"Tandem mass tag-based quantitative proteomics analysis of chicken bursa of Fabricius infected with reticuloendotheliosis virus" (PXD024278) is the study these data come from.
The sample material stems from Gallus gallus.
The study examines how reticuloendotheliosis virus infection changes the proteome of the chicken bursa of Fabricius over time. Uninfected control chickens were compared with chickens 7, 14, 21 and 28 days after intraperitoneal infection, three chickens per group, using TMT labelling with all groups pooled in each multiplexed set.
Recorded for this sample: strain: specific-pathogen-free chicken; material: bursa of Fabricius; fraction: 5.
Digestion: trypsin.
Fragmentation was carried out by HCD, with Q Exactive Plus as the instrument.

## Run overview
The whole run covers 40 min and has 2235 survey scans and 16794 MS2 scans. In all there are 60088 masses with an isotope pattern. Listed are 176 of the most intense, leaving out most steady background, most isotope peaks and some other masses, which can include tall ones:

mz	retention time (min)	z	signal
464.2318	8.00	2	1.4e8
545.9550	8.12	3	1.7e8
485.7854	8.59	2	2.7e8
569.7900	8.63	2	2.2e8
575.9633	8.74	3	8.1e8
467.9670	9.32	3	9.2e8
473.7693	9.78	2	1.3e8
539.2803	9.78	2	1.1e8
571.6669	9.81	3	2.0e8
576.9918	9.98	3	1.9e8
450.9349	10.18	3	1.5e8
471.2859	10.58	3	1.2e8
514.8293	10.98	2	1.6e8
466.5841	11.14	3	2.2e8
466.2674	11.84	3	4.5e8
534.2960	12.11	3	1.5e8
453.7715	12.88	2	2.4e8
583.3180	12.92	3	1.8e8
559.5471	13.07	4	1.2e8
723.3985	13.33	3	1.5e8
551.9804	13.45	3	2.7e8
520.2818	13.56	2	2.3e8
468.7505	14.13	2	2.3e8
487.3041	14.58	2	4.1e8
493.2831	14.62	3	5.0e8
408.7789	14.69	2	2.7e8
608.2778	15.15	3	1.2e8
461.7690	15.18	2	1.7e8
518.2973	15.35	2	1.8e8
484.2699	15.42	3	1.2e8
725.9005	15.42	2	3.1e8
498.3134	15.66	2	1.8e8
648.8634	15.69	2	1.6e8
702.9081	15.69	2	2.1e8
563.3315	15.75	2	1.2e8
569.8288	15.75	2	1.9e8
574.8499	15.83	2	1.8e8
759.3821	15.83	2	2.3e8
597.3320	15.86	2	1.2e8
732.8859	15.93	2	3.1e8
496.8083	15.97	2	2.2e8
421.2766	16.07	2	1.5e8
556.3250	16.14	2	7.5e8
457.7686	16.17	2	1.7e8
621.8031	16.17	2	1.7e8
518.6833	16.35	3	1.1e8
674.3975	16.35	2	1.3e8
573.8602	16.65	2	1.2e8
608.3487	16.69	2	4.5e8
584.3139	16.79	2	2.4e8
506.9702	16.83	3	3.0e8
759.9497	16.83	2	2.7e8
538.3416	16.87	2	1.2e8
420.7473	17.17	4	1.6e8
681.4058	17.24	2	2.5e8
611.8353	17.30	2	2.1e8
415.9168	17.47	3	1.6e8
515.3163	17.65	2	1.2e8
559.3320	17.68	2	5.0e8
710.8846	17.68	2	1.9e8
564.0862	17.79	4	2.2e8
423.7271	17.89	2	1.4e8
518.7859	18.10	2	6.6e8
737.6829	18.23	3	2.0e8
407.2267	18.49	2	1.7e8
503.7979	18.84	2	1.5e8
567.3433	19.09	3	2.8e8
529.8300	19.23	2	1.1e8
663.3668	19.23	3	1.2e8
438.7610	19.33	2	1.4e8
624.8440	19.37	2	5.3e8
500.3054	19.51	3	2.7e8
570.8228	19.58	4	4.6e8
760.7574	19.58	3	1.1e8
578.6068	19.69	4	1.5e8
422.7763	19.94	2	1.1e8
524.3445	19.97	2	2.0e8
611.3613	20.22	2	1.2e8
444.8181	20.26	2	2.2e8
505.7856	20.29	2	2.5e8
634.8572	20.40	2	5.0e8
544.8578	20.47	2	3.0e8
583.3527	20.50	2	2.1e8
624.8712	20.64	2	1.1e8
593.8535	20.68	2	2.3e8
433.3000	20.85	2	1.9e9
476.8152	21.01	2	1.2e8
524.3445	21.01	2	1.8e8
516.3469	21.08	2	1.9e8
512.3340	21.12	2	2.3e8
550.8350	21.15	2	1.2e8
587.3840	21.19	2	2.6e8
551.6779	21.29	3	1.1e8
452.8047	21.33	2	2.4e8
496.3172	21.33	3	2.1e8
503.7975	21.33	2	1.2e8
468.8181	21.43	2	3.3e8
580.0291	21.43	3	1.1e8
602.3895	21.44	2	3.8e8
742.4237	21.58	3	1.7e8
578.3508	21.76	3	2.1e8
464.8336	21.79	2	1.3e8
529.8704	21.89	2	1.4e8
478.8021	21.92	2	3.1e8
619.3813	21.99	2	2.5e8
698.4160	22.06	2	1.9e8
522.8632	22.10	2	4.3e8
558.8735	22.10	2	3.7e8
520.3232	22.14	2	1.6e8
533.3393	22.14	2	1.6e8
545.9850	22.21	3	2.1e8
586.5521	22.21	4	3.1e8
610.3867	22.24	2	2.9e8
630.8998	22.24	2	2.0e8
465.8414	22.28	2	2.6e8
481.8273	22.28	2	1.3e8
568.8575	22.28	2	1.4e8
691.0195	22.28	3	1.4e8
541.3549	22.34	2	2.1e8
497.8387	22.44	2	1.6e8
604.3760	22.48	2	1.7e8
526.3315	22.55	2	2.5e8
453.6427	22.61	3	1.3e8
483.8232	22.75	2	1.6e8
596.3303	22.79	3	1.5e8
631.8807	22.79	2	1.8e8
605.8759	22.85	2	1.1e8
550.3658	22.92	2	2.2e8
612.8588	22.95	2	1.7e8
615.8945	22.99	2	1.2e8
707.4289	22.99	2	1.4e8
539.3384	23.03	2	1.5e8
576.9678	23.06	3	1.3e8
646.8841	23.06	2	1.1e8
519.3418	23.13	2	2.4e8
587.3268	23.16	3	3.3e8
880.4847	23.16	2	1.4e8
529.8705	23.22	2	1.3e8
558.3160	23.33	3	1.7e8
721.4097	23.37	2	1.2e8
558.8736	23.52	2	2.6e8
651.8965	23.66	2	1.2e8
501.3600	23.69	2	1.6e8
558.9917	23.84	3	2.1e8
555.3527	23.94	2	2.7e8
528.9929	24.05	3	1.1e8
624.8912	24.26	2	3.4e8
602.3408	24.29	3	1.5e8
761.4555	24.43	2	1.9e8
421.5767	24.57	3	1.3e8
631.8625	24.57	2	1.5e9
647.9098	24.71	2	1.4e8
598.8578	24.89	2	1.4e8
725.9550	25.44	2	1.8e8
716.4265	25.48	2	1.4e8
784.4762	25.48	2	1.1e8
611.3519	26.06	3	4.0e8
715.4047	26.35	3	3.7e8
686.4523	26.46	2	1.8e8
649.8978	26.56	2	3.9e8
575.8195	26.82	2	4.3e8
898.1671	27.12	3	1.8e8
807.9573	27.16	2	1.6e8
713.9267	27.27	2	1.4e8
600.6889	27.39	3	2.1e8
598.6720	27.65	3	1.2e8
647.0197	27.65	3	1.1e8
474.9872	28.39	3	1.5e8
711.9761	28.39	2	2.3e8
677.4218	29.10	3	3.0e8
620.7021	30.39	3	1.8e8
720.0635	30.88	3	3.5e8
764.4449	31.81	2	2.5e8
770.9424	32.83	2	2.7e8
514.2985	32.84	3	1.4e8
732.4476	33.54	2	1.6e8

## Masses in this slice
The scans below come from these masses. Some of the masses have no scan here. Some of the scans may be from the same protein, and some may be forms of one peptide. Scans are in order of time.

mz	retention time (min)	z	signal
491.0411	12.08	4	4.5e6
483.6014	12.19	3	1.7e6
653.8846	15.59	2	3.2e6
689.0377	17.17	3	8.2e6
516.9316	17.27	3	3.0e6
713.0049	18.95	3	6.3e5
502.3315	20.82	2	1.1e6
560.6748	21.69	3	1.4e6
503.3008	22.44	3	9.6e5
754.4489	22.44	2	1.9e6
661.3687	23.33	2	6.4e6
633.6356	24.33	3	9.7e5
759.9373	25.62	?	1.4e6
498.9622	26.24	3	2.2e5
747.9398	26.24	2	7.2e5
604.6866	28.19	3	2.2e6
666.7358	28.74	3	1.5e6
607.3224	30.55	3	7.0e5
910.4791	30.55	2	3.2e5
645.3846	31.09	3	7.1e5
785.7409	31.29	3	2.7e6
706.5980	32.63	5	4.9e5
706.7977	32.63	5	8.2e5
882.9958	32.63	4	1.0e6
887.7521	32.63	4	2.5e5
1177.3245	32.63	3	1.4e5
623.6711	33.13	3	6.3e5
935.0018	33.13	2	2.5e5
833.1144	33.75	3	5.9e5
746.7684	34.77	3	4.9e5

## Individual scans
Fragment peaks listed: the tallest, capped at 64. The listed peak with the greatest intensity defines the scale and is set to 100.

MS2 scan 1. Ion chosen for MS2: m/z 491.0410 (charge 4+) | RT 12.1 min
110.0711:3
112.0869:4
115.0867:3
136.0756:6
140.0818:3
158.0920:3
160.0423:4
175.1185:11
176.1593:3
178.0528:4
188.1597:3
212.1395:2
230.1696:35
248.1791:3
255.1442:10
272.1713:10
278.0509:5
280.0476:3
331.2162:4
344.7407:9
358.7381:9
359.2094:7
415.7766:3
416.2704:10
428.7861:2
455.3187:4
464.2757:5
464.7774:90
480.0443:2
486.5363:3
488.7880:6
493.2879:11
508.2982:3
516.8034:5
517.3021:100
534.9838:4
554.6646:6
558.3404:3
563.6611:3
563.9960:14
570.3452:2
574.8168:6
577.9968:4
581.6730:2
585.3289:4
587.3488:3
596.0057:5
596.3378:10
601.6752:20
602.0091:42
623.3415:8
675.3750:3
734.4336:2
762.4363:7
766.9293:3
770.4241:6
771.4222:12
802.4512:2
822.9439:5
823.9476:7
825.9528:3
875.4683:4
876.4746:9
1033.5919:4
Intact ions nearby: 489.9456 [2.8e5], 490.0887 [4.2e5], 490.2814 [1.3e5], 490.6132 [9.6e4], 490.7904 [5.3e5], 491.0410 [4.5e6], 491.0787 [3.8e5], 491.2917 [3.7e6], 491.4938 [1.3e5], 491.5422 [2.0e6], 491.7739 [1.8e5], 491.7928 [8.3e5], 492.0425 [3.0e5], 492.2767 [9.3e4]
Ranking: {"[+229.1629]-EK[+229.1629]PN[+0.9840]GPSYK[+229.1629]PR": "very strong"}
Assignments:
517.3021 → y7++
464.7774 → b4++
230.1696 → tag ion
563.9960 → b9+++
493.2879 → b5++
175.1185 → y1+
255.1442 → y2-NH3+
272.1713 → y2+
358.7381 → b2++
623.3415 → y9++
359.2094 → b1+
488.7880 → y6++
136.0756 → Y immonium
574.8168 → y8++
585.3289 → b7++
455.3187 → int(K[+229.1629]P)
1033.5919 → y7+
331.2162 → a1+
534.9838 → y10+++
112.0869 → R-NH3 immonium
508.2982 → y7-H2O++
158.0920 → y1-NH3+
486.5363 → parent-H2O++++
570.3452 → int(K[+229.1629]PN[+0.9840])

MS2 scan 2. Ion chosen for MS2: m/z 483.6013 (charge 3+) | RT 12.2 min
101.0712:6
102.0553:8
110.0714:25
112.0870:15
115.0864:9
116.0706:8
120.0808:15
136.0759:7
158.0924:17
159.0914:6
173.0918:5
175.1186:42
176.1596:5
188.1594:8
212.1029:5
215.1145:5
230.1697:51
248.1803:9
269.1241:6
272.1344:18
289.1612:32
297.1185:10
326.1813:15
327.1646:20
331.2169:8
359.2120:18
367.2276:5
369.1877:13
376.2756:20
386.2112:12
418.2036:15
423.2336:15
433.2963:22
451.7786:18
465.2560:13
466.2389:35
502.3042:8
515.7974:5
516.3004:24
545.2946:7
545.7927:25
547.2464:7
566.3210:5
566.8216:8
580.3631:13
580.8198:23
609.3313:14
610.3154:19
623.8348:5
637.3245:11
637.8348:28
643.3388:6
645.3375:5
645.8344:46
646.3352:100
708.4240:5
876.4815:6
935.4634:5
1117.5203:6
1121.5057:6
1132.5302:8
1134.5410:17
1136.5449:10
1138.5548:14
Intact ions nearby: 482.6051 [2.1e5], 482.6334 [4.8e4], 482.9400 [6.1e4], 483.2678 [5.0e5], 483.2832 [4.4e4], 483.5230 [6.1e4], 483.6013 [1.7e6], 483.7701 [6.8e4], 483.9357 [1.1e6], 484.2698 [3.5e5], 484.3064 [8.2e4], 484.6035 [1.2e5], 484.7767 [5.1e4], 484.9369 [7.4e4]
Ranking: {"[+229.1629]-EWK[+229.1629]EEGGR": "very strong"}
Assignments:
230.1697 → tag ion
175.1186 → y1+
289.1612 → y3+
545.7927 → y7++
516.3004 → b4++
580.8198 → b5++
359.2120 → b1+
272.1344 → y3-NH3+
451.7786 → b3++
158.0924 → y1-NH3+
112.0870 → R-NH3 immonium
418.2036 → y4+
609.3313 → b6++
331.2169 → a1+
102.0553 → E immonium
547.2464 → y5+
545.2946 → b2+
159.0914 → W immonium
215.1145 → y2-NH3+

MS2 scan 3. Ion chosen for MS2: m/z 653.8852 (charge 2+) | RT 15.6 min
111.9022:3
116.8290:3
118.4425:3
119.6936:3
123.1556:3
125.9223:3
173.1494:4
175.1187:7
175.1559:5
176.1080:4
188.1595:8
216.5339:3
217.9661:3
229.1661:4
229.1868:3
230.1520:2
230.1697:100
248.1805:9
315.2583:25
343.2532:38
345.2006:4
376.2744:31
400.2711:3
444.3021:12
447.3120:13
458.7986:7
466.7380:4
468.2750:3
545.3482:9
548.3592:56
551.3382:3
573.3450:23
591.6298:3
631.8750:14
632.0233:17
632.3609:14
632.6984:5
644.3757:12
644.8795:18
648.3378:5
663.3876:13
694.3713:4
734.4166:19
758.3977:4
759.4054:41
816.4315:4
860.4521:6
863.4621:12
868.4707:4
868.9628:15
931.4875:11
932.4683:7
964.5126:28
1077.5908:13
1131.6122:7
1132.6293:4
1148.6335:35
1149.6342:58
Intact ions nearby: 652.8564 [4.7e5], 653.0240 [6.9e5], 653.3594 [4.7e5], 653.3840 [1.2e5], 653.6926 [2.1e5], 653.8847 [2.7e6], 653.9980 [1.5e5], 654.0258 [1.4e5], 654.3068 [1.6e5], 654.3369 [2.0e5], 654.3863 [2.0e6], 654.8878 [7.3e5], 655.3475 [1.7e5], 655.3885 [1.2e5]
Ranking: {"[+229.1629]-LTEADTAK[+229.1629]": "very strong"}
Assignments:
230.1697 → tag ion
548.3592 → y3+
759.4054 → b5+
343.2532 → b1+
376.2744 → y1+
964.5126 → y7+
315.2583 → a1+
573.3450 → b3+
734.4166 → y5+
644.8795 → parent-H2O++
663.3876 → y4+
447.3120 → y2+
444.3021 → b2+
863.4621 → y6+
644.3757 → b4+
931.4875 → b7+
545.3482 → a3+
860.4521 → b6+

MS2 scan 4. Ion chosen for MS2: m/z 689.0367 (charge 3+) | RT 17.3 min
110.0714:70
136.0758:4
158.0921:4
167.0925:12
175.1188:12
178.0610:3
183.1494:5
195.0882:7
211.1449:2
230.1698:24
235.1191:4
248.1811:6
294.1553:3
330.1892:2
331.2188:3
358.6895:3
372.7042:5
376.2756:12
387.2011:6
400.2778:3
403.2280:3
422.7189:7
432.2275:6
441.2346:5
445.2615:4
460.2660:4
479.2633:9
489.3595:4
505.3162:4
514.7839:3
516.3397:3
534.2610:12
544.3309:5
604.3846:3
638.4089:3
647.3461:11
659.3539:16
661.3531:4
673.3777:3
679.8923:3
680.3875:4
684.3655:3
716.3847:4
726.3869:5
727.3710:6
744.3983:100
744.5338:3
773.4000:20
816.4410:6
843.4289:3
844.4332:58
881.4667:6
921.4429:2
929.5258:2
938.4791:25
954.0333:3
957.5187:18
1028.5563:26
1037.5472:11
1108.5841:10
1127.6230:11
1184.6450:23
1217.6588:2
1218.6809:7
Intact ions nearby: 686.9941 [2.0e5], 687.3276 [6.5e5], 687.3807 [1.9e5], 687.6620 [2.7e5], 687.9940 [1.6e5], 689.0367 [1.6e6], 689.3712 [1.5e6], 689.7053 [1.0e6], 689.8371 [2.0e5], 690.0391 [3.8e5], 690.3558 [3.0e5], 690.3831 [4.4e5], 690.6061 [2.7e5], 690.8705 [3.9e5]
Ranking: {"[+229.1629]-TNVN[+0.9840]GGAIAVGHPLGASGSR": "very strong"}
Assignments:
744.3983 → y8+
110.0714 → H immonium
844.4332 → b7+
1028.5563 → b9+
938.4791 → y10+
230.1698 → tag ion
1184.6450 → b11+
773.4000 → b6+
957.5187 → b8+
659.3539 → b4+
534.2610 → y6+
175.1188 → y1+
167.0925 → int(GH-CO)
1037.5472 → y11+
1127.6230 → b10+
647.3461 → y7+
1108.5841 → y12+
195.0882 → int(GH)
727.3710 → y8-NH3+
432.2275 → y9-H2O++
881.4667 → y9+
816.4410 → a7+
441.2346 → y9++
372.7042 → y8++
544.3309 → b3+
726.3869 → y8-H2O+
183.1494 → int(PL-CO)
158.0921 → y1-NH3+
445.2615 → b2+
716.3847 → b5+
235.1191 → int(HP)
661.3531 → b12++
294.1553 → int(VGH)
516.3397 → a3+
331.2188 → b1+
921.4429 → y10-NH3+
929.5258 → a8+
211.1449 → int(PL)

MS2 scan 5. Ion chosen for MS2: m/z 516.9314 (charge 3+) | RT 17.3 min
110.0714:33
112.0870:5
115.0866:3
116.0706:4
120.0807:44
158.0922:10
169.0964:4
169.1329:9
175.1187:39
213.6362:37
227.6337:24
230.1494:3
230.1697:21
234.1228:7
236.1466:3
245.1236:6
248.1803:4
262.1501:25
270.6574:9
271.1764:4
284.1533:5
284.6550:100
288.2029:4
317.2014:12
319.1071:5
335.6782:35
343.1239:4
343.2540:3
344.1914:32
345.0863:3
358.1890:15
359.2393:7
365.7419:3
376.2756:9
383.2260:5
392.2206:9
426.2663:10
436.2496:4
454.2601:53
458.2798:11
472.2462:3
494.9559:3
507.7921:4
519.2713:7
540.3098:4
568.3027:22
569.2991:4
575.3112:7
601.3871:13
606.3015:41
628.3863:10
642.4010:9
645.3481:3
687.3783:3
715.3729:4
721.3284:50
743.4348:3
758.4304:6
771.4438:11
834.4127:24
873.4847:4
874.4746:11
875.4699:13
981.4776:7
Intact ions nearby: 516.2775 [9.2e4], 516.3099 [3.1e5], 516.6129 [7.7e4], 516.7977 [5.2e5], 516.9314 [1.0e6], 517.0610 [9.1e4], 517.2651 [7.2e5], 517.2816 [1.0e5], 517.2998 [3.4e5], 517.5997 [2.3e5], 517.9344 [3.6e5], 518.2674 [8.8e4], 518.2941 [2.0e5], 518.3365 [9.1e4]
Ranking: {"[+229.1629]-SHNFLDSC[+57.0215]ALR": "very strong"}
Assignments:
284.6550 → b3++
454.2601 → b2+
721.3284 → y6+
120.0807 → F immonium
606.3015 → y5+
175.1187 → y1+
110.0714 → H immonium
227.6337 → b2++
834.4127 → y7+
568.3027 → b3+
230.1697 → tag ion
358.1890 → b4++
317.2014 → b1+
158.0922 → y1-NH3+
426.2663 → a2+
981.4776 → y8+
519.2713 → y4+
359.2393 → y3+
319.1071 → int(SC[+57.0215]A)
112.0870 → R-NH3 immonium
715.3729 → b4+
271.1764 → y2-NH3+
288.2029 → y2+
540.3098 → a3+
436.2496 → b2-H2O+
472.2462 → b6++
687.3783 → a4+

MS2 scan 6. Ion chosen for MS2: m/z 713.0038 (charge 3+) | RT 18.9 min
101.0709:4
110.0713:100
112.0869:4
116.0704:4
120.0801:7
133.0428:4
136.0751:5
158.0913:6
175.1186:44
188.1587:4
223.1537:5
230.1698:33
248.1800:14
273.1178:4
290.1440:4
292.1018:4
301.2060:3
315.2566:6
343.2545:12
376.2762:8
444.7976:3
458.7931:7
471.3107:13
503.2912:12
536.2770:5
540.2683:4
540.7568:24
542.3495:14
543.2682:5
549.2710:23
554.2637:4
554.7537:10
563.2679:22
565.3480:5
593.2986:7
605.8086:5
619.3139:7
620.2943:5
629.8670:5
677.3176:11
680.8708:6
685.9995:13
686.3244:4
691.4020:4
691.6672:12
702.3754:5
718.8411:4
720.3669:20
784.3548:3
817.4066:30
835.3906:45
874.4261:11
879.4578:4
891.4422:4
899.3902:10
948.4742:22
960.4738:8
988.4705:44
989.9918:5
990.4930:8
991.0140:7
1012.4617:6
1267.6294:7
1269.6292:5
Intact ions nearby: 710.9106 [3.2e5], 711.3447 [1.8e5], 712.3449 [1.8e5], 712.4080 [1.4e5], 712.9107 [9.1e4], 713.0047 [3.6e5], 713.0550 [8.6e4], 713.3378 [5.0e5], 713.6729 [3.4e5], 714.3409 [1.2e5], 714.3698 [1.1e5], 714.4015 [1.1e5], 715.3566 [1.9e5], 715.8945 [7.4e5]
Ranking: {"[+229.1629]-LQAC[+57.0215]DGNHIDTM[+15.9949]FVDR": "very strong"}
Assignments:
110.0713 → H immonium
835.3906 → y7-CH4SO+
988.4705 → b7+
175.1186 → y1+
230.1698 → tag ion
817.4066 → b5+
563.2679 → b8++
948.4742 → y8-CH4SO+
720.3669 → y6-CH4SO+
542.3495 → b3+
471.3107 → b2+
343.2545 → b1+
691.6672 → parent-CH4SO+++
874.4261 → b6+
677.3176 → b10++
554.7537 → b8-NH3++
899.3902 → y7+
960.4738 → a7+
619.3139 → y5-CH4SO+
120.0801 → F immonium
1012.4617 → y8+
158.0913 → y1-NH3+
315.2566 → a1+
536.2770 → y4+
702.3754 → b4+
112.0869 → R-NH3 immonium
133.0428 → C(cam) immonium
718.8411 → b11-H2O++
554.2637 → b8-H2O++
101.0709 → Q immonium
273.1178 → y2-NH3+
290.1440 → y2+
784.3548 → y6+

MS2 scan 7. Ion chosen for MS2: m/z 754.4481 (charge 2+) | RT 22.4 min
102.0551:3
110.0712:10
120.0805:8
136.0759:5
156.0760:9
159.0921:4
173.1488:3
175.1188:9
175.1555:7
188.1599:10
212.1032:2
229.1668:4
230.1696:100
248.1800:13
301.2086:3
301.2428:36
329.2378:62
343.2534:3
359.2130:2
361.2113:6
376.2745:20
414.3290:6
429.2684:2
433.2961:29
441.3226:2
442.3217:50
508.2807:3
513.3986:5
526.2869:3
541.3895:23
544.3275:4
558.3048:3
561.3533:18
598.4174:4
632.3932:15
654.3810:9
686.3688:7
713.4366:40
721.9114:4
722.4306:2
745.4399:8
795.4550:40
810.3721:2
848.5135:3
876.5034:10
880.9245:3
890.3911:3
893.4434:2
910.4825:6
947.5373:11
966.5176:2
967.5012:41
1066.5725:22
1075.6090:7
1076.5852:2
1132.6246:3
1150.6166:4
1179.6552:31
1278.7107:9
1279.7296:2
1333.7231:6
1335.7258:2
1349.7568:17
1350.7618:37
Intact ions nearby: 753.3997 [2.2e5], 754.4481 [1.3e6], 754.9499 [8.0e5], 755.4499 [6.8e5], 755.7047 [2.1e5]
Ranking: {"[+229.1629]-VLVGDYAQGK[+229.1629]": "very strong"}
Assignments:
230.1696 → tag ion
329.2378 → b1+
442.3217 → b2+
967.5012 → y7+
713.4366 → b5+
795.4550 → y5+
301.2428 → a1+
1179.6552 → y9+
433.2961 → y2+
541.3895 → b3+
1066.5725 → y8+
376.2745 → y1+
561.3533 → y3+
632.3932 → y4+
947.5373 → b7+
876.5034 → b6+
745.4399 → parent-H2O++
414.3290 → a2+
910.4825 → y6+
136.0759 → Y immonium
513.3986 → a3+
544.3275 → y3-NH3+
598.4174 → b4+
1132.6246 → b9+

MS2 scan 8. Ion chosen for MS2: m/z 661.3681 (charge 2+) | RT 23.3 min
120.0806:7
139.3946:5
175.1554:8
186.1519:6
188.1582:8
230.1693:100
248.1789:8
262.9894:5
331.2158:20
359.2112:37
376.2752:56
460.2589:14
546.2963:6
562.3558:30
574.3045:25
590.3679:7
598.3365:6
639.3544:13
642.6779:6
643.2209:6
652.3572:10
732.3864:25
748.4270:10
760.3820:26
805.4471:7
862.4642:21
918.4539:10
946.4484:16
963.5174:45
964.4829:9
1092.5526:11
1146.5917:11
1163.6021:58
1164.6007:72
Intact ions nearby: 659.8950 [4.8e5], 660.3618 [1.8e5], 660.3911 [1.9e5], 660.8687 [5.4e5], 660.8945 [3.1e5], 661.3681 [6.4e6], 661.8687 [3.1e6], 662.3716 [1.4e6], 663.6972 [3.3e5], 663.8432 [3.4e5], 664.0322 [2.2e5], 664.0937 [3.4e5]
Ranking: {"[+229.1629]-ETGGWWK[+229.1629]": "very strong"}
Assignments:
230.1693 → tag ion
376.2752 → y1+
963.5174 → y6+
359.2112 → b1+
562.3558 → y2+
760.3820 → b5+
574.3045 → b4+
732.3864 → a5+
862.4642 → y5+
331.2158 → a1+
946.4484 → b6+
460.2589 → b2+
652.3572 → parent-H2O++
748.4270 → y3+
805.4471 → y4+

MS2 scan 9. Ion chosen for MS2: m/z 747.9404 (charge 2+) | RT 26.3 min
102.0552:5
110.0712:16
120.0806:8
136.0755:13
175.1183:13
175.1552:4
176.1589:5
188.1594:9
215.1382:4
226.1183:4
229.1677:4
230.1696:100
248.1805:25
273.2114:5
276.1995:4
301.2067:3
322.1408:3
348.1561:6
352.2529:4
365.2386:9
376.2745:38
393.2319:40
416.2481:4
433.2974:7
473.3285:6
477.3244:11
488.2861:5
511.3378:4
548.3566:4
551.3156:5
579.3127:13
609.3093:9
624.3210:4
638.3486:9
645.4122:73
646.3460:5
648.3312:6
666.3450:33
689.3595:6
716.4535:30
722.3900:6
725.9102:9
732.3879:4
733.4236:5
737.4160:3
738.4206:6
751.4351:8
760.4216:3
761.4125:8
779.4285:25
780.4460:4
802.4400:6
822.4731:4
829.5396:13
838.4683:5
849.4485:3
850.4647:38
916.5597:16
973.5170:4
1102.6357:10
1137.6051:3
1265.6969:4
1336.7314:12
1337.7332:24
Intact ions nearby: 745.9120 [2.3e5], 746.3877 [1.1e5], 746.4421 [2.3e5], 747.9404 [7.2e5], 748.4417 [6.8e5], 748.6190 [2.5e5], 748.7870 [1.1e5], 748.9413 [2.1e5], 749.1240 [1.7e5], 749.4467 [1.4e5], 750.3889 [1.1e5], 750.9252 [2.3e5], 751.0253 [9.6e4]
Ranking: {"[+229.1629]-YWSIAPATK[+229.1629]": "very strong"}
Assignments:
230.1696 → tag ion
645.4122 → y4+
393.2319 → b1+
376.2745 → y1+
850.4647 → b5+
666.3450 → b3+
716.4535 → y5+
779.4285 → b4+
916.5597 → y7+
136.0755 → Y immonium
829.5396 → y6+
579.3127 → b2+
477.3244 → y2+
1102.6357 → y8+
365.2386 → a1+
638.3486 → a3+
751.4351 → a4+
761.4125 → b4-H2O+
648.3312 → b3-H2O+
551.3156 → a2+
548.3566 → y3+
822.4731 → a5+

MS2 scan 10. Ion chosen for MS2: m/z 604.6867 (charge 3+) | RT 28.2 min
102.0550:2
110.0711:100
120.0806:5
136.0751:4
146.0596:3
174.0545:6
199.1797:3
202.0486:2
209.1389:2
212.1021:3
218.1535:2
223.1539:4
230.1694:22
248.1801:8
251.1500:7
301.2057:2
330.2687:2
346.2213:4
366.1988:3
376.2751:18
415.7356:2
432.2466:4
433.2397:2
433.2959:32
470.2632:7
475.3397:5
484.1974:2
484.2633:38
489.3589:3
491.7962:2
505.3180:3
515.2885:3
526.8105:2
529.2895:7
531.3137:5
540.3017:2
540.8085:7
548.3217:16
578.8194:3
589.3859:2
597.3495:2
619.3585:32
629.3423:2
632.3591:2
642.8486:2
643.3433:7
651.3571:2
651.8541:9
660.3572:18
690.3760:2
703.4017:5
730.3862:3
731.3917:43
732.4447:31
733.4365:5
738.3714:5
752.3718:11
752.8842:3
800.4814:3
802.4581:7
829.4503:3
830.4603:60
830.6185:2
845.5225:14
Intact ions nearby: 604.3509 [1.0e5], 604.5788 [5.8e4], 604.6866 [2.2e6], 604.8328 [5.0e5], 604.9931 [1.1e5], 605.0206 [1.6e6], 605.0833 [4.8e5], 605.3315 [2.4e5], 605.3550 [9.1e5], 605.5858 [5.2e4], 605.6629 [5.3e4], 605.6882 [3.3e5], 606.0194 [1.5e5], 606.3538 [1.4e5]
Ranking: {"[+229.1629]-AMVEAVHLIADGK[+229.1629]": "very strong"}
Assignments:
110.0711 → H immonium
830.4603 → b6+
731.3917 → b5+
484.2633 → b7++
619.3585 → y4+
433.2959 → y2+
732.4447 → y5+
230.1694 → tag ion
660.3572 → b4+
376.2751 → y1+
548.3217 → y3+
845.5225 → y6+
251.1500 → int(HL)
540.8085 → b8++
531.3137 → b3+
703.4017 → a5+
432.2466 → b2+
223.1539 → int(HL-CO)
102.0550 → E immonium
690.3760 → b11++
491.7962 → y7++
632.3591 → y10-H2O++
597.3495 → b9++
301.2057 → b1+

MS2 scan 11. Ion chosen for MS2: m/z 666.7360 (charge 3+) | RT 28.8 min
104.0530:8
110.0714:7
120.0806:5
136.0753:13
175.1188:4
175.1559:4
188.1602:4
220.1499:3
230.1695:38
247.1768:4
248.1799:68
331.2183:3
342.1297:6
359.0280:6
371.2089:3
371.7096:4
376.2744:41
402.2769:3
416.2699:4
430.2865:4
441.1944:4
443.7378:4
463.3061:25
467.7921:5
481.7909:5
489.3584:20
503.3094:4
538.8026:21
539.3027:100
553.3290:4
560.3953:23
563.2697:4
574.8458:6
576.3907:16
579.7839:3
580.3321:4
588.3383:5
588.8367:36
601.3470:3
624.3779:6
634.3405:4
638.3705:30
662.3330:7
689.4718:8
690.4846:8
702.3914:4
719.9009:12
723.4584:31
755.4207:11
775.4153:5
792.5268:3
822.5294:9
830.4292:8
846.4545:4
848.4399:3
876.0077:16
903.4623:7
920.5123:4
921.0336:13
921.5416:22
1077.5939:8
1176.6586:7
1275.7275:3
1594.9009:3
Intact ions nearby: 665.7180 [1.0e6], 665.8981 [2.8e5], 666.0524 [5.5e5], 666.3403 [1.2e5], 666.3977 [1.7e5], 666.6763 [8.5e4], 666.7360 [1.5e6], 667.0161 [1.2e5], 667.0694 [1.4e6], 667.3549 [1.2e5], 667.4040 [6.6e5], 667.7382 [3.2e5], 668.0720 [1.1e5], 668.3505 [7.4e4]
Ranking: {"[+229.1629]-TLELGTVMTVFSIK[+229.1629] isolated at M+1": "weak", "[+229.1629]-RFRYDTALVSALK[+229.1629]": "very weak"}
The evidence is split between these peptides.
Assignments for the leading candidate:
376.2744 → y1+
230.1695 → tag ion
723.4584 → y4+
489.3584 → y2+
576.3907 → y3+
822.5294 → y5+
104.0530 → M immonium
120.0806 → F immonium
331.2183 → b1+

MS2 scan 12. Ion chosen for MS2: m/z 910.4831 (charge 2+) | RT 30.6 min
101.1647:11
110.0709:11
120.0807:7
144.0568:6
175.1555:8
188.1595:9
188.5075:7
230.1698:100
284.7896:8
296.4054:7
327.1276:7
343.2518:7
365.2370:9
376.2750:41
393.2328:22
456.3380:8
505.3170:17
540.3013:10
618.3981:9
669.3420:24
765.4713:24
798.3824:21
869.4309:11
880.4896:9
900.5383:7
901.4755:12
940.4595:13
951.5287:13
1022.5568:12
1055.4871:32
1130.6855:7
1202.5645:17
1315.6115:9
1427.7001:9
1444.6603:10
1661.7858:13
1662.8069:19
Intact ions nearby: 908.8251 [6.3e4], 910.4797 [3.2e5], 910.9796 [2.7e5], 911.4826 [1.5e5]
Ranking: {"[+229.1629]-YFEEAADFIEK[+229.1629]": "very strong"}
Assignments:
230.1698 → tag ion
376.2750 → y1+
1055.4871 → b7+
765.4713 → y4+
669.3420 → b3+
393.2328 → b1+
798.3824 → b4+
1202.5645 → b8+
505.3170 → y2+
951.5287 → y6+
940.4595 → b6+
1022.5568 → y7+
901.4755 → parent-H2O++
869.4309 → b5+
540.3013 → b2+
1444.6603 → b10+
365.2370 → a1+
1427.7001 → y10+
880.4896 → y5+
618.3981 → y3+
120.0807 → F immonium

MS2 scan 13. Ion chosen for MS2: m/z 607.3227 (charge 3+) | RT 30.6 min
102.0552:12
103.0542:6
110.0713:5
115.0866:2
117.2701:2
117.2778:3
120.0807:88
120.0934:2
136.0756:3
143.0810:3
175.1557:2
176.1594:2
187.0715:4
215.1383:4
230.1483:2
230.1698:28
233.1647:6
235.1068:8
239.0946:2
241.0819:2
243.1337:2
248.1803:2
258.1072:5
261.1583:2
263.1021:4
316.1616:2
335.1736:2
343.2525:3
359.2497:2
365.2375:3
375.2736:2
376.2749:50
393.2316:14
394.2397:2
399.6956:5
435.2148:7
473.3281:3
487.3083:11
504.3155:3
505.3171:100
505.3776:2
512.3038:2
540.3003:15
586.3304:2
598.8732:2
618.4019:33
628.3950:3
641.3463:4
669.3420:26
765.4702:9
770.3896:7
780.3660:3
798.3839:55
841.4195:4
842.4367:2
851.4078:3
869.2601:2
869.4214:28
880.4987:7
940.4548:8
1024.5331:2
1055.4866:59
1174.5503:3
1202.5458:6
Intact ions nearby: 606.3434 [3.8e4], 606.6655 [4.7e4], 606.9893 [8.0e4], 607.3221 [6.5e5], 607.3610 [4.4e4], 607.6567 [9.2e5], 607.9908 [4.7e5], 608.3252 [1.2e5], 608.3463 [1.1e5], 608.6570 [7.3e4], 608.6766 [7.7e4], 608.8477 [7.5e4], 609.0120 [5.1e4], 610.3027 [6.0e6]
The same neutral mass as scan 12, at another charge and at about the same time. Recurring here: that scan's b6+, b7+, b8+, y1+, y2+, y3+, y4+ and y5+.
Ranking: {"[+229.1629]-YFEEAADFIEK[+229.1629]": "very strong"}
Assignments:
505.3171 → y2+
120.0807 → F immonium
1055.4866 → b7+
798.3839 → b4+
376.2749 → y1+
618.4019 → y3+
230.1698 → tag ion
869.4214 → b5+
669.3420 → b3+
540.3003 → b2+
393.2316 → b1+
102.0552 → E immonium
487.3083 → y2-H2O+
765.4702 → y4+
940.4548 → b6+
235.1068 → int(DF-CO)
880.4987 → y5+
770.3896 → a4+
1202.5458 → b8+
233.1647 → int(FI-CO)
258.1072 → int(AAD)
263.1021 → int(DF)
215.1383 → int(IE-CO)
641.3463 → a3+
187.0715 → int(AD)
365.2375 → a1+
143.0810 → int(AA)
1174.5503 → a8+
851.4078 → b5-H2O+
136.0756 → Y immonium
512.3038 → a2+
115.0866 → int(AA-CO)
243.1337 → int(IE)
261.1583 → int(FI)
359.2497 → y1-NH3+

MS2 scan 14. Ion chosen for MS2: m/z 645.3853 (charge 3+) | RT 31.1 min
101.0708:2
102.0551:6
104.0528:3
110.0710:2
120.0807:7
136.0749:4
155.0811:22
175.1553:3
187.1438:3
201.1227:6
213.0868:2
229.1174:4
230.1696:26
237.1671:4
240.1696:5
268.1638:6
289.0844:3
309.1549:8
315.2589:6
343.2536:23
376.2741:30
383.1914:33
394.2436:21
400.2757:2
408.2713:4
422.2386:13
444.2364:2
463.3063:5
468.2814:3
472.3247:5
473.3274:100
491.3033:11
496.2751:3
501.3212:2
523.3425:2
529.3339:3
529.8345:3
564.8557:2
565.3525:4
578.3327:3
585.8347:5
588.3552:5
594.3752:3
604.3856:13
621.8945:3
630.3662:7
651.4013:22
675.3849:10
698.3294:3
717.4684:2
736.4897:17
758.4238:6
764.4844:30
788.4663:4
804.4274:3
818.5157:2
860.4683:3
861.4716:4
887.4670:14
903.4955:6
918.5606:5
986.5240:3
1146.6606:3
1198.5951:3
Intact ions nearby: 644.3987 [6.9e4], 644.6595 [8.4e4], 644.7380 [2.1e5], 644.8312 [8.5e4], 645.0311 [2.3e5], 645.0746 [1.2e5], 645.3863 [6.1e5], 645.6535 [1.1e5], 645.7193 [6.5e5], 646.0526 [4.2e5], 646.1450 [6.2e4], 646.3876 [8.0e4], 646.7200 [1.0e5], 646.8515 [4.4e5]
Ranking: {"[+229.1629]-LPPGGIPGIDLSDPK[+229.1629]": "very strong"}
Assignments:
473.3274 → y2+
383.1914 → int(PGID)
376.2741 → y1+
764.4844 → b6+
230.1696 → tag ion
343.2536 → b1+
651.4013 → b5+
155.0811 → int(PG)
736.4897 → a6+
422.2386 → int(PPGGI)
675.3849 → y4+
309.1549 → int(PPGG)
201.1227 → int(LS)
268.1638 → int(GIP)
903.4955 → y6+
315.2589 → a1+
588.3552 → y3+
918.5606 → b8+
585.8347 → y9++
788.4663 → y5+
229.1174 → int(ID)
237.1671 → y2++
496.2751 → int(PGIDL)
1146.6606 → b10+
594.3752 → b4+
213.0868 → int(DP)
Further peaks fit a co-eluting peptide: [+229.1629]-GLTEQEVETILDK[+229.1629], charge 3, m/z 645.03; its peaks: b2+ 400.2757, y2+ 491.3033, b3+ 501.3212, y3+ 604.3856, b4+ 630.3662, y4+ 717.4684, b5+ 758.4238, y5+ 818.5157, b6+ 887.4670

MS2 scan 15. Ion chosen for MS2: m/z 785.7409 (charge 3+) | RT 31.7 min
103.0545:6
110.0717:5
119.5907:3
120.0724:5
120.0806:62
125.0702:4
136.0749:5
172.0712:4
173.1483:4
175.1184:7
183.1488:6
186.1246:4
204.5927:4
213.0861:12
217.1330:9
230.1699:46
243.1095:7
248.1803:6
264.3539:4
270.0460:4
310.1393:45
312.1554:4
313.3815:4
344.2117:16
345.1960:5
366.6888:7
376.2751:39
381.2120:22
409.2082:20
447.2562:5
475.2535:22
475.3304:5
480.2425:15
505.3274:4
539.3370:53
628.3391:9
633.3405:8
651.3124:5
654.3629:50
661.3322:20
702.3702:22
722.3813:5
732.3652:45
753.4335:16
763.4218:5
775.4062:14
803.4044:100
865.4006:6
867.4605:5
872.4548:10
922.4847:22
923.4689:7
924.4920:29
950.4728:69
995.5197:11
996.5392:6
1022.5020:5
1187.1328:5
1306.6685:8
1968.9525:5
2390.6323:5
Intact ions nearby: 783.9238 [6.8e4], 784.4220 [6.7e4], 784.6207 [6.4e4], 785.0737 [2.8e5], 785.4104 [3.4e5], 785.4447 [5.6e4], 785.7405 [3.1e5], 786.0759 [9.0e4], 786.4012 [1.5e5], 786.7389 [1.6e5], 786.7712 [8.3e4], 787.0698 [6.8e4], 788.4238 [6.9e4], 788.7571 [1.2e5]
Ranking: {"[+229.1629]-NMWAAFPPDVAGNVDYK[+229.1629] isolated at M+2": "very strong"}
Assignments:
803.4044 → b5+
950.4728 → b6+
120.0806 → F immonium
539.3370 → y2+
654.3629 → y3+
230.1699 → tag ion
732.3652 → b4+
310.1393 → int(PPD)
376.2751 → y1+
924.4920 → y6+
475.2535 → b2+
702.3702 → y11++
409.2082 → int(PPDV)
661.3322 → b3+
753.4335 → y4+
344.2117 → b1+
480.2425 → int(PPDVA)
775.4062 → a5+
213.0861 → int(PD)
995.5197 → y7+
1306.6685 → y10+
633.3405 → a3+
243.1095 → int(AGN)
136.0749 → Y immonium
867.4605 → y5+
447.2562 → a2+
312.1554 → int(PDV)
172.0712 → int(GN)

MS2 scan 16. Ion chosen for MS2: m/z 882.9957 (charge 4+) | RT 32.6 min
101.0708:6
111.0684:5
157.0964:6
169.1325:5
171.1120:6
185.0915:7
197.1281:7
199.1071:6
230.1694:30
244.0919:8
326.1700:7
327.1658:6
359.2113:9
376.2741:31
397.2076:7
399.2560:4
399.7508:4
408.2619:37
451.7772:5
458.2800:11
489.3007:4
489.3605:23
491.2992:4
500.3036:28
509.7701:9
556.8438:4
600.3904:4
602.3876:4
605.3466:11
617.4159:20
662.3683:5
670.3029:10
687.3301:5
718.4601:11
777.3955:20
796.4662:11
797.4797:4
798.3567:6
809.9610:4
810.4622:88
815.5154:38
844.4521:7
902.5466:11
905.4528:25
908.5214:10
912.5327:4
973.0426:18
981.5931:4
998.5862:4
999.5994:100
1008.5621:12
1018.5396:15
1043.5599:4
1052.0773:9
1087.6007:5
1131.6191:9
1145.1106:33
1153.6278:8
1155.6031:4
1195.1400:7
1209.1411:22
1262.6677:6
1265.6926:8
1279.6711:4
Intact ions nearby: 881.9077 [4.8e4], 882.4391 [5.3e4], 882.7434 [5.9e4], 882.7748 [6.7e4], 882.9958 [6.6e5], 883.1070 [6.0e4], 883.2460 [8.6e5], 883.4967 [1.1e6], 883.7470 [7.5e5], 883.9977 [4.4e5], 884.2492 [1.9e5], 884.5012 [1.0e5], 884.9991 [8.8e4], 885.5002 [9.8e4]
Ranking: {"[+229.1629]-EVFGDQLLMK[+229.1629]PVEASADQLPSPTQLK[+229.1629]": "very strong"}
Assignments:
999.5994 → y7+
810.4622 → b10++
815.5154 → y5+
408.2619 → y5++
1145.1106 → b17++
376.2741 → y1+
230.1694 → tag ion
500.3036 → y7++
905.4528 → b6+
489.3605 → y2+
1209.1411 → b18++
617.4159 → y3+
777.3955 → b5+
973.0426 → b13++
1018.5396 → b7+
1008.5621 → b14++
718.4601 → y4+
458.2800 → b2+
605.3466 → b3+
902.5466 → y6+
908.5214 → b12++
359.2113 → b1+
1131.6191 → b8+
1052.0773 → b15++
244.0919 → int(DQ)
326.1700 → int(PVE)
197.1281 → int(PV)
397.2076 → int(PVEA)
185.0915 → int(PS)
157.0964 → int(PS-CO)
199.1071 → int(PT)
101.0708 → Q immonium
171.1120 → int(PT-CO)
1262.6677 → b9+
327.1658 → int(PTQ)
451.7772 → y6++
1087.6007 → b16++
169.1325 → int(PV-CO)
662.3683 → b4+
491.2992 → y7-H2O++
399.2560 → y5-H2O++
600.3904 → y3-NH3+
1043.5599 → b15-NH3++
602.3876 → int(LMK[+229.1629])
981.5931 → y7-H2O+
399.7508 → y5-NH3++
489.3007 → int(MK[+229.1629])
556.8438 → y8++

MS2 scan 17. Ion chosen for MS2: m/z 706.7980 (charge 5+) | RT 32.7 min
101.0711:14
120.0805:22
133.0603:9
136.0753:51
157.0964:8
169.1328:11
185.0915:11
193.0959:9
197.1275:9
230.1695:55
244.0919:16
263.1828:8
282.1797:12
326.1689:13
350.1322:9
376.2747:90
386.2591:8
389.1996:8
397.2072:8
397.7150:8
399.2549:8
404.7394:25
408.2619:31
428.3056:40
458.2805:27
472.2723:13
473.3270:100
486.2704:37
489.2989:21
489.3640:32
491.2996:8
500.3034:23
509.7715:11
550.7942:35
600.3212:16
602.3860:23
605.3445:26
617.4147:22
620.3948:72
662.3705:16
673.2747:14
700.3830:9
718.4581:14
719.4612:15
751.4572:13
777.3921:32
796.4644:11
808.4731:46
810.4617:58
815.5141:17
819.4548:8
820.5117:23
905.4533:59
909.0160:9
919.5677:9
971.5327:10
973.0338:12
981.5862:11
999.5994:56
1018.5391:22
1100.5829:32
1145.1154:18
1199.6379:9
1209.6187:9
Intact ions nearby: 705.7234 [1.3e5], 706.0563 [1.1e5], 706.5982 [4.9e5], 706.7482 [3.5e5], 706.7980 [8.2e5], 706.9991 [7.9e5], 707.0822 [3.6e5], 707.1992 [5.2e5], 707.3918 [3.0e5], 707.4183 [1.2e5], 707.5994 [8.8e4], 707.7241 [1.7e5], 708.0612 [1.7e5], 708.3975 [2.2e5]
Ranking: {"[+229.1629]-EVFGDQLLMK[+229.1629]PVEASADQLPSPTQLK[+229.1629] isolated at M+1": "very strong"}
Assignments:
376.2747 → y1+
905.4533 → b6+
810.4617 → b10++
999.5994 → y7+
230.1695 → tag ion
486.2704 → int(QLLM)
777.3921 → b5+
489.3640 → y2+
408.2619 → y5++
458.2805 → b2+
605.3445 → b3+
500.3034 → y7++
602.3860 → int(LMK[+229.1629])
1018.5391 → b7+
120.0805 → F immonium
617.4147 → y3+
1145.1154 → b17++
815.5141 → y5+
244.0919 → int(DQ)
662.3705 → b4+
719.4612 → y4+ isotope
101.0711 → Q immonium
718.4581 → y4+
326.1689 → int(PVE)
973.0338 → b13++
981.5862 → y7-H2O+
185.0915 → int(PS)
169.1328 → int(PV-CO)
197.1275 → int(PV)
399.2549 → y5-H2O++
397.2072 → int(PVEA)
491.2996 → y7-H2O++
157.0964 → int(PS-CO)

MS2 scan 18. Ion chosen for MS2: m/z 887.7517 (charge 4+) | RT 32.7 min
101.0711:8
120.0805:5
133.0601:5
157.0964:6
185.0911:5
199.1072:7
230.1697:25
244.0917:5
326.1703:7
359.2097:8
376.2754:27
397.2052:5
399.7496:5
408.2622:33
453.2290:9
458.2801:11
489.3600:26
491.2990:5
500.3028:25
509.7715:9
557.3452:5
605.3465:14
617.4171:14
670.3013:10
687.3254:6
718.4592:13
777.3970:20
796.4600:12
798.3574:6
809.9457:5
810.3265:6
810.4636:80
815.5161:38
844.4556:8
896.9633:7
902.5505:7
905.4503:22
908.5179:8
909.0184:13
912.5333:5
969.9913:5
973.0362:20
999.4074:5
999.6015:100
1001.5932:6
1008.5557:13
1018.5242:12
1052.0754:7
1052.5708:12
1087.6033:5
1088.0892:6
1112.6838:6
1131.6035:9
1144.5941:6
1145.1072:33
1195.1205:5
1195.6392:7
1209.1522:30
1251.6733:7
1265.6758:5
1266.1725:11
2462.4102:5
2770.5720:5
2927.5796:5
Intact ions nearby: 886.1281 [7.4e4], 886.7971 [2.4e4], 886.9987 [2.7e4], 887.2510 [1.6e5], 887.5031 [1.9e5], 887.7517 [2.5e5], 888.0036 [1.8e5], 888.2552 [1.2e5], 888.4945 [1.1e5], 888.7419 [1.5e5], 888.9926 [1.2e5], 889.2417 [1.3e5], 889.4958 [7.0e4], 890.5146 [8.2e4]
Ranking: {"[+229.1629]-EVFGDQLLMK[+229.1629]PVEASADQLP[+15.9949]SPTQLK[+229.1629] isolated at M+3": "moderate", "[+229.1629]-EVFGDQLLMK[+229.1629]P[+15.9949]VEASADQLPSPTQLK[+229.1629] isolated at M+3": "very weak"}
Same sequence; the site is what is uncertain.
Assignments for the leading candidate:
810.4636 → b10++
815.5161 → y5+
1145.1072 → b17++
408.2622 → y5++
1209.1522 → b18++
376.2754 → y1+
489.3600 → y2+
230.1697 → tag ion
905.4503 → b6+
777.3970 → b5+
973.0362 → b13++
617.4171 → y3+
605.3465 → b3+
909.0184 → b12++ isotope
1008.5557 → b14++
718.4592 → y4+
1018.5242 → b7+
1052.5708 → b15++ isotope
458.2801 → b2+
1266.1725 → b19++ isotope
1131.6035 → b8+
101.0711 → Q immonium
359.2097 → b1+
908.5179 → b12++
326.1703 → int(PVE)
199.1072 → int(PT)
1052.0754 → b15++
902.5505 → y6+
157.0964 → int(SP-CO)
399.7496 → y5-NH3++
244.0917 → int(DQ)
1265.6758 → b19++
397.2052 → int(PVEA)
185.0911 → int(SP)
120.0805 → F immonium
1087.6033 → b16++

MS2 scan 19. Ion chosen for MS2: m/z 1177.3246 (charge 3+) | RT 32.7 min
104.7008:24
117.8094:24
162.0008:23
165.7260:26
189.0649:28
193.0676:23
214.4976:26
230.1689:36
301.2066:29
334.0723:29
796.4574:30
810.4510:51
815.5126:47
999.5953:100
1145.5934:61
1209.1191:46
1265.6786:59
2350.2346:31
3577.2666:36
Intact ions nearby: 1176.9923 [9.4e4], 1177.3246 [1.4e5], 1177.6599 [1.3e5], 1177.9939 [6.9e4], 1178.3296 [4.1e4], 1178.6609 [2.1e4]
Ranking: {"[+229.1629]-EVFGDQLLMK[+229.1629]PVEASADQLPSPTQLK[+229.1629] isolated at M+1": "weak"}
Assignments:
999.5953 → y7+
1265.6786 → b19++
810.4510 → b10++
815.5126 → y5+
1209.1191 → b18++
230.1689 → tag ion

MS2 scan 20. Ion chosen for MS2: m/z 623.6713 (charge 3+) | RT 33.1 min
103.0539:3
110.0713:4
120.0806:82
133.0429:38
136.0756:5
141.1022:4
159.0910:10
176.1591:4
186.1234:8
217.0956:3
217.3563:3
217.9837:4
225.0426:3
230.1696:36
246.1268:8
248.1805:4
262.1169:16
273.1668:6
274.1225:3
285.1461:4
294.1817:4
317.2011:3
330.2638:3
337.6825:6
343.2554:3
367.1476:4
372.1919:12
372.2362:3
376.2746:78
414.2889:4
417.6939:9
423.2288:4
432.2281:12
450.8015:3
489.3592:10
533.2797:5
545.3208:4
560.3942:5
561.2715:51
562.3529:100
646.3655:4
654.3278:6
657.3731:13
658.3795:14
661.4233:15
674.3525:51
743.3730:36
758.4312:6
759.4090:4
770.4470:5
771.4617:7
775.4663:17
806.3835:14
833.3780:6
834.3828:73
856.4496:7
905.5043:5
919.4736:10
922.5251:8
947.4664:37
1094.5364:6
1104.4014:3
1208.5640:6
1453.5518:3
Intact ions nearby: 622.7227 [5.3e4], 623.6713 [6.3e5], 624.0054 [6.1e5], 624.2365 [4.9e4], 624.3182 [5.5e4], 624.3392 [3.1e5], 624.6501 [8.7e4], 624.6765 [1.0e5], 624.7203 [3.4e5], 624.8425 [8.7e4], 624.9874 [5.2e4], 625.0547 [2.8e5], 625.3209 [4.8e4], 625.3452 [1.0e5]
Ranking: {"[+229.1629]-SDEIC[+57.0215]LFNVWK[+229.1629]": "very strong"}
Assignments:
562.3529 → y2+
120.0806 → F immonium
376.2746 → y1+
834.3828 → b5+
561.2715 → b3+
674.3525 → b4+
133.0429 → C(cam) immonium
947.4664 → b6+
230.1696 → tag ion
775.4663 → y4+
262.1169 → int(FN)
661.4233 → y3+
806.3835 → a5+
432.2281 → b2+
919.4736 → a6+
159.0910 → W immonium
922.5251 → y5+
246.1268 → int(IC[+57.0215]-CO)
758.4312 → y4-NH3+
273.1668 → y2-NH3++
1094.5364 → b7+
905.5043 → y5-NH3+
533.2797 → a3+
545.3208 → y2-NH3+
274.1225 → int(IC[+57.0215])
317.2011 → b1+

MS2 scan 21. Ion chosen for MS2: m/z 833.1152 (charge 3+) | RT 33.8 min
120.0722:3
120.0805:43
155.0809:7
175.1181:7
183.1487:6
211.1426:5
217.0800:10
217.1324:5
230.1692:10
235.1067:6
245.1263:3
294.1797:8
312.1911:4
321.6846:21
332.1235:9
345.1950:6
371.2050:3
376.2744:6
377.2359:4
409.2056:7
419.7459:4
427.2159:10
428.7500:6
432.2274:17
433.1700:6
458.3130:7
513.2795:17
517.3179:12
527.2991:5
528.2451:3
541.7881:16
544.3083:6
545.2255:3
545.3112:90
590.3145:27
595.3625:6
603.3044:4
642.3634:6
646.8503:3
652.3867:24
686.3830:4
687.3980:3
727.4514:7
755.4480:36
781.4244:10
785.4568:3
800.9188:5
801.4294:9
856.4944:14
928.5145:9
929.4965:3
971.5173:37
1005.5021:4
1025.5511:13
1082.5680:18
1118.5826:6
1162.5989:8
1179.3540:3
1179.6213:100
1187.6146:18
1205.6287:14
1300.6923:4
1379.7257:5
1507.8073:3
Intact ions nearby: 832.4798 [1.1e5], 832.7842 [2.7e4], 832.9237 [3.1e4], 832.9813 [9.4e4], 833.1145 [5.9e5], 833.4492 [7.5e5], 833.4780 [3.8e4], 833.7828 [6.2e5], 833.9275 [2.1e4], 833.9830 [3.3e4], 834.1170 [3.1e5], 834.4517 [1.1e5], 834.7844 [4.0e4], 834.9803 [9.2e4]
Ranking: {"[+229.1629]-DSIPITDFSLPGPFEGHGLLR": "very strong"}
Assignments:
1179.6213 → y11+
545.3112 → b3+
120.0805 → F immonium
971.5173 → b7+
755.4480 → b5+
590.3145 → y11++
652.3867 → y6+
1187.6146 → b9-H2O+
1082.5680 → y10+
513.2795 → y9++
432.2274 → b2+
541.7881 → y10++
856.4944 → b6+
1205.6287 → b9+
1025.5511 → y9+
517.3179 → a3+
230.1692 → tag ion
427.2159 → int(PITD)
217.0800 → int(TD)
781.4244 → y7+
1162.5989 → y11-NH3+
294.1797 → int(PIT-H2O)
458.3130 → y4+
155.0809 → int(PG)
727.4514 → a5+
175.1181 → y1+
595.3625 → y5+
1118.5826 → b8+
642.3634 → b4+
183.1487 → int(IP-CO)
235.1067 → int(FS)
345.1950 → b1+
1379.7257 → y13+
217.1324 → int(PF-CO)
211.1426 → int(IP)
527.2991 → b3-H2O+
1300.6923 → b10-H2O+
312.1911 → int(PIT)
528.2451 → int(PGPFE)
646.8503 → y12++
245.1263 → int(PF)

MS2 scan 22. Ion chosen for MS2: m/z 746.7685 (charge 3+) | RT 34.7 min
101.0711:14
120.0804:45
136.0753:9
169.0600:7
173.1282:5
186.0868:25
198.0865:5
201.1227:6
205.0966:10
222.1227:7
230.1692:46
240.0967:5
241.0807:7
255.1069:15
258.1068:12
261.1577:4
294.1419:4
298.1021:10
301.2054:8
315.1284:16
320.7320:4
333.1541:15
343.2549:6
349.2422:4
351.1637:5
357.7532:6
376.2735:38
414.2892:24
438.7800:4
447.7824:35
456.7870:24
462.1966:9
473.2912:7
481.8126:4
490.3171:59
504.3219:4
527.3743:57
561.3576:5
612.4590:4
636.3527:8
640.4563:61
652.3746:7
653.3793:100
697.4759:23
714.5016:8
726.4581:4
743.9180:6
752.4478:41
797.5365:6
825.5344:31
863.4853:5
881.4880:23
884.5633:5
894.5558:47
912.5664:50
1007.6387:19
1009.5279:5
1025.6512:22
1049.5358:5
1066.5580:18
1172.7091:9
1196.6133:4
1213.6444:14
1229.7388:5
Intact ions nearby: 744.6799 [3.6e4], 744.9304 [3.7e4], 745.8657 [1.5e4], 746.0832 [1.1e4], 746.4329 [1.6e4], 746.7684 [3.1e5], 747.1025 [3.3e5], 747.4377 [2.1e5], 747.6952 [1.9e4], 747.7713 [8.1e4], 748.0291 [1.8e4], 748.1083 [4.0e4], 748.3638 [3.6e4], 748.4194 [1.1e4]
Ranking: {"[+229.1629]-LALIGQSIFGQEVYNK[+229.1629]": "very strong"}
Assignments:
653.3793 → y3+
640.4563 → b4+
490.3171 → y2+
527.3743 → b3+
912.5664 → b7+
894.5558 → b7-H2O+
230.1692 → tag ion
120.0804 → F immonium
752.4478 → y4+
376.2735 → y1+
825.5344 → b6+
186.0868 → int(GQ)
414.2892 → b2+
697.4759 → b5+
881.4880 → y5+
1025.6512 → b8+
1007.6387 → b8-H2O+
1066.5580 → y7+
315.1284 → int(GQE)
333.1541 → int(FGQ)
1213.6444 → y8+
101.0711 → Q immonium
258.1068 → int(QE)
205.0966 → int(FG)
136.0753 → Y immonium
462.1966 → int(FGQE)
1172.7091 → b9+
636.3527 → y3-NH3+
473.2912 → y2-NH3+
343.2549 → b1+
201.1227 → int(SI)
797.5365 → a6+
1229.7388 → b10+
863.4853 → y5-H2O+
173.1282 → int(SI-CO)
240.0967 → int(QE-H2O)
1049.5358 → y7-NH3+
612.4590 → a4+
1196.6133 → y8-NH3+
261.1577 → int(IF)

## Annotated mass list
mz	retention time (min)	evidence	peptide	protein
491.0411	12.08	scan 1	[+229.1629]-EK[+229.1629]PN[+0.9840]GPSYK[+229.1629]PR	ZC3HAV1
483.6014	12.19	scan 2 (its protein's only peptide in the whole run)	[+229.1629]-EWK[+229.1629]EEGGR	DHCR24 (rests on one peptide)
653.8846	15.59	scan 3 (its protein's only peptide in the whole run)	[+229.1629]-LTEADTAK[+229.1629]	ABCC1 (rests on one peptide)
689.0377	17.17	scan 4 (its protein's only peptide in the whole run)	[+229.1629]-TNVN[+0.9840]GGAIAVGHPLGASGSR	ACAA2 (rests on one peptide)
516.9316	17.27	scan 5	[+229.1629]-SHNFLDSC[+57.0215]ALR	ZC3HAV1
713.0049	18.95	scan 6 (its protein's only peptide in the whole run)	[+229.1629]-LQAC[+57.0215]DGNHIDTM[+15.9949]FVDR	Abhydrolase domain containing 16A, phospholipase (A0A8V0WZV8) (rests on one peptide)
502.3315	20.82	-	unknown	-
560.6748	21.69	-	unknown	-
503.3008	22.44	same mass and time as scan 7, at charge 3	[+229.1629]-VLVGDYAQGK[+229.1629]	ZC3HAV1
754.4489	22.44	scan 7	[+229.1629]-VLVGDYAQGK[+229.1629]	ZC3HAV1
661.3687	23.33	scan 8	[+229.1629]-ETGGWWK[+229.1629]	PLCG2
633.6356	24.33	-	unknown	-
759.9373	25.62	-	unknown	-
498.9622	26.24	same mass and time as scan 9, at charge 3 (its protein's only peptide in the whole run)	[+229.1629]-YWSIAPATK[+229.1629]	GLIPR1L (rests on one peptide)
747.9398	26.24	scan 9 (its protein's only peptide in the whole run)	[+229.1629]-YWSIAPATK[+229.1629]	GLIPR1L (rests on one peptide)
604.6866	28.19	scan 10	[+229.1629]-AMVEAVHLIADGK[+229.1629]	ALDH1L2
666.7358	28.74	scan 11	[+229.1629]-TLELGTVMTVFSIK[+229.1629] isolated at M+1 (uncertain)	PLCG2, if the peptide is right
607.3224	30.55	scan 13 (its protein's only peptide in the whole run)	[+229.1629]-YFEEAADFIEK[+229.1629]	DUSP3 (rests on one peptide)
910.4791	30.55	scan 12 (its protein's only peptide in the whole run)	[+229.1629]-YFEEAADFIEK[+229.1629]	DUSP3 (rests on one peptide)
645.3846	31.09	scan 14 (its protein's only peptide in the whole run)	[+229.1629]-LPPGGIPGIDLSDPK[+229.1629]	C2H2-type domain-containing protein (Q5ZMN5) (rests on one peptide)
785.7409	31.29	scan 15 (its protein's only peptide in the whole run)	[+229.1629]-NMWAAFPPDVAGNVDYK[+229.1629] isolated at M+2	MYL11 (rests on one peptide)
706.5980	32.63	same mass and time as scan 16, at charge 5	[+229.1629]-EVFGDQLLMK[+229.1629]PVEASADQLPSPTQLK[+229.1629]	PLCG2
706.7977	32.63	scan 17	[+229.1629]-EVFGDQLLMK[+229.1629]PVEASADQLPSPTQLK[+229.1629] isolated at M+1	PLCG2
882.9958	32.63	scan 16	[+229.1629]-EVFGDQLLMK[+229.1629]PVEASADQLPSPTQLK[+229.1629]	PLCG2
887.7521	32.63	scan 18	[+229.1629]-EVFGDQLLMK[+229.1629]PVEASADQLP[+15.9949]SPTQLK[+229.1629] isolated at M+3 (site uncertain)	PLCG2
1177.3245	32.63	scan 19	[+229.1629]-EVFGDQLLMK[+229.1629]PVEASADQLPSPTQLK[+229.1629] isolated at M+1 (uncertain)	PLCG2, if the peptide is right
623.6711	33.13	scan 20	[+229.1629]-SDEIC[+57.0215]LFNVWK[+229.1629]	ZC3HAV1
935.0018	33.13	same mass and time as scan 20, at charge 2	[+229.1629]-SDEIC[+57.0215]LFNVWK[+229.1629]	ZC3HAV1
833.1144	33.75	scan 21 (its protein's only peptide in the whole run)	[+229.1629]-DSIPITDFSLPGPFEGHGLLR	POMP (rests on one peptide)
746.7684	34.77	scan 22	[+229.1629]-LALIGQSIFGQEVYNK[+229.1629]	ALDH1L2

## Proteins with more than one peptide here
- Scans 1, 5, 7 and 20: 4 peptides of Zinc finger CCCH-type containing, antiviral 1 (ZC3HAV1, A0A8V0ZRG1). These scans cover residues 181-191, 221-231, 315-325 and 649-658 of its 714 residues.
- Scans 8, 16, 17 and 18: 2 peptides of 1-phosphatidylinositol 4,5-bisphosphate phosphodiesterase gamma (PLCG2, A0A8V0XNI4). These scans cover residues 476-501 and 855-861 of its 1318 residues. Scans 11 and 19 may belong here too.
- Scans 10 and 22: 2 peptides of 10-formyltetrahydrofolate dehydrogenase (ALDH1L2, A0A8V0YC05). These scans cover residues 25-40 and 197-209 of its 922 residues.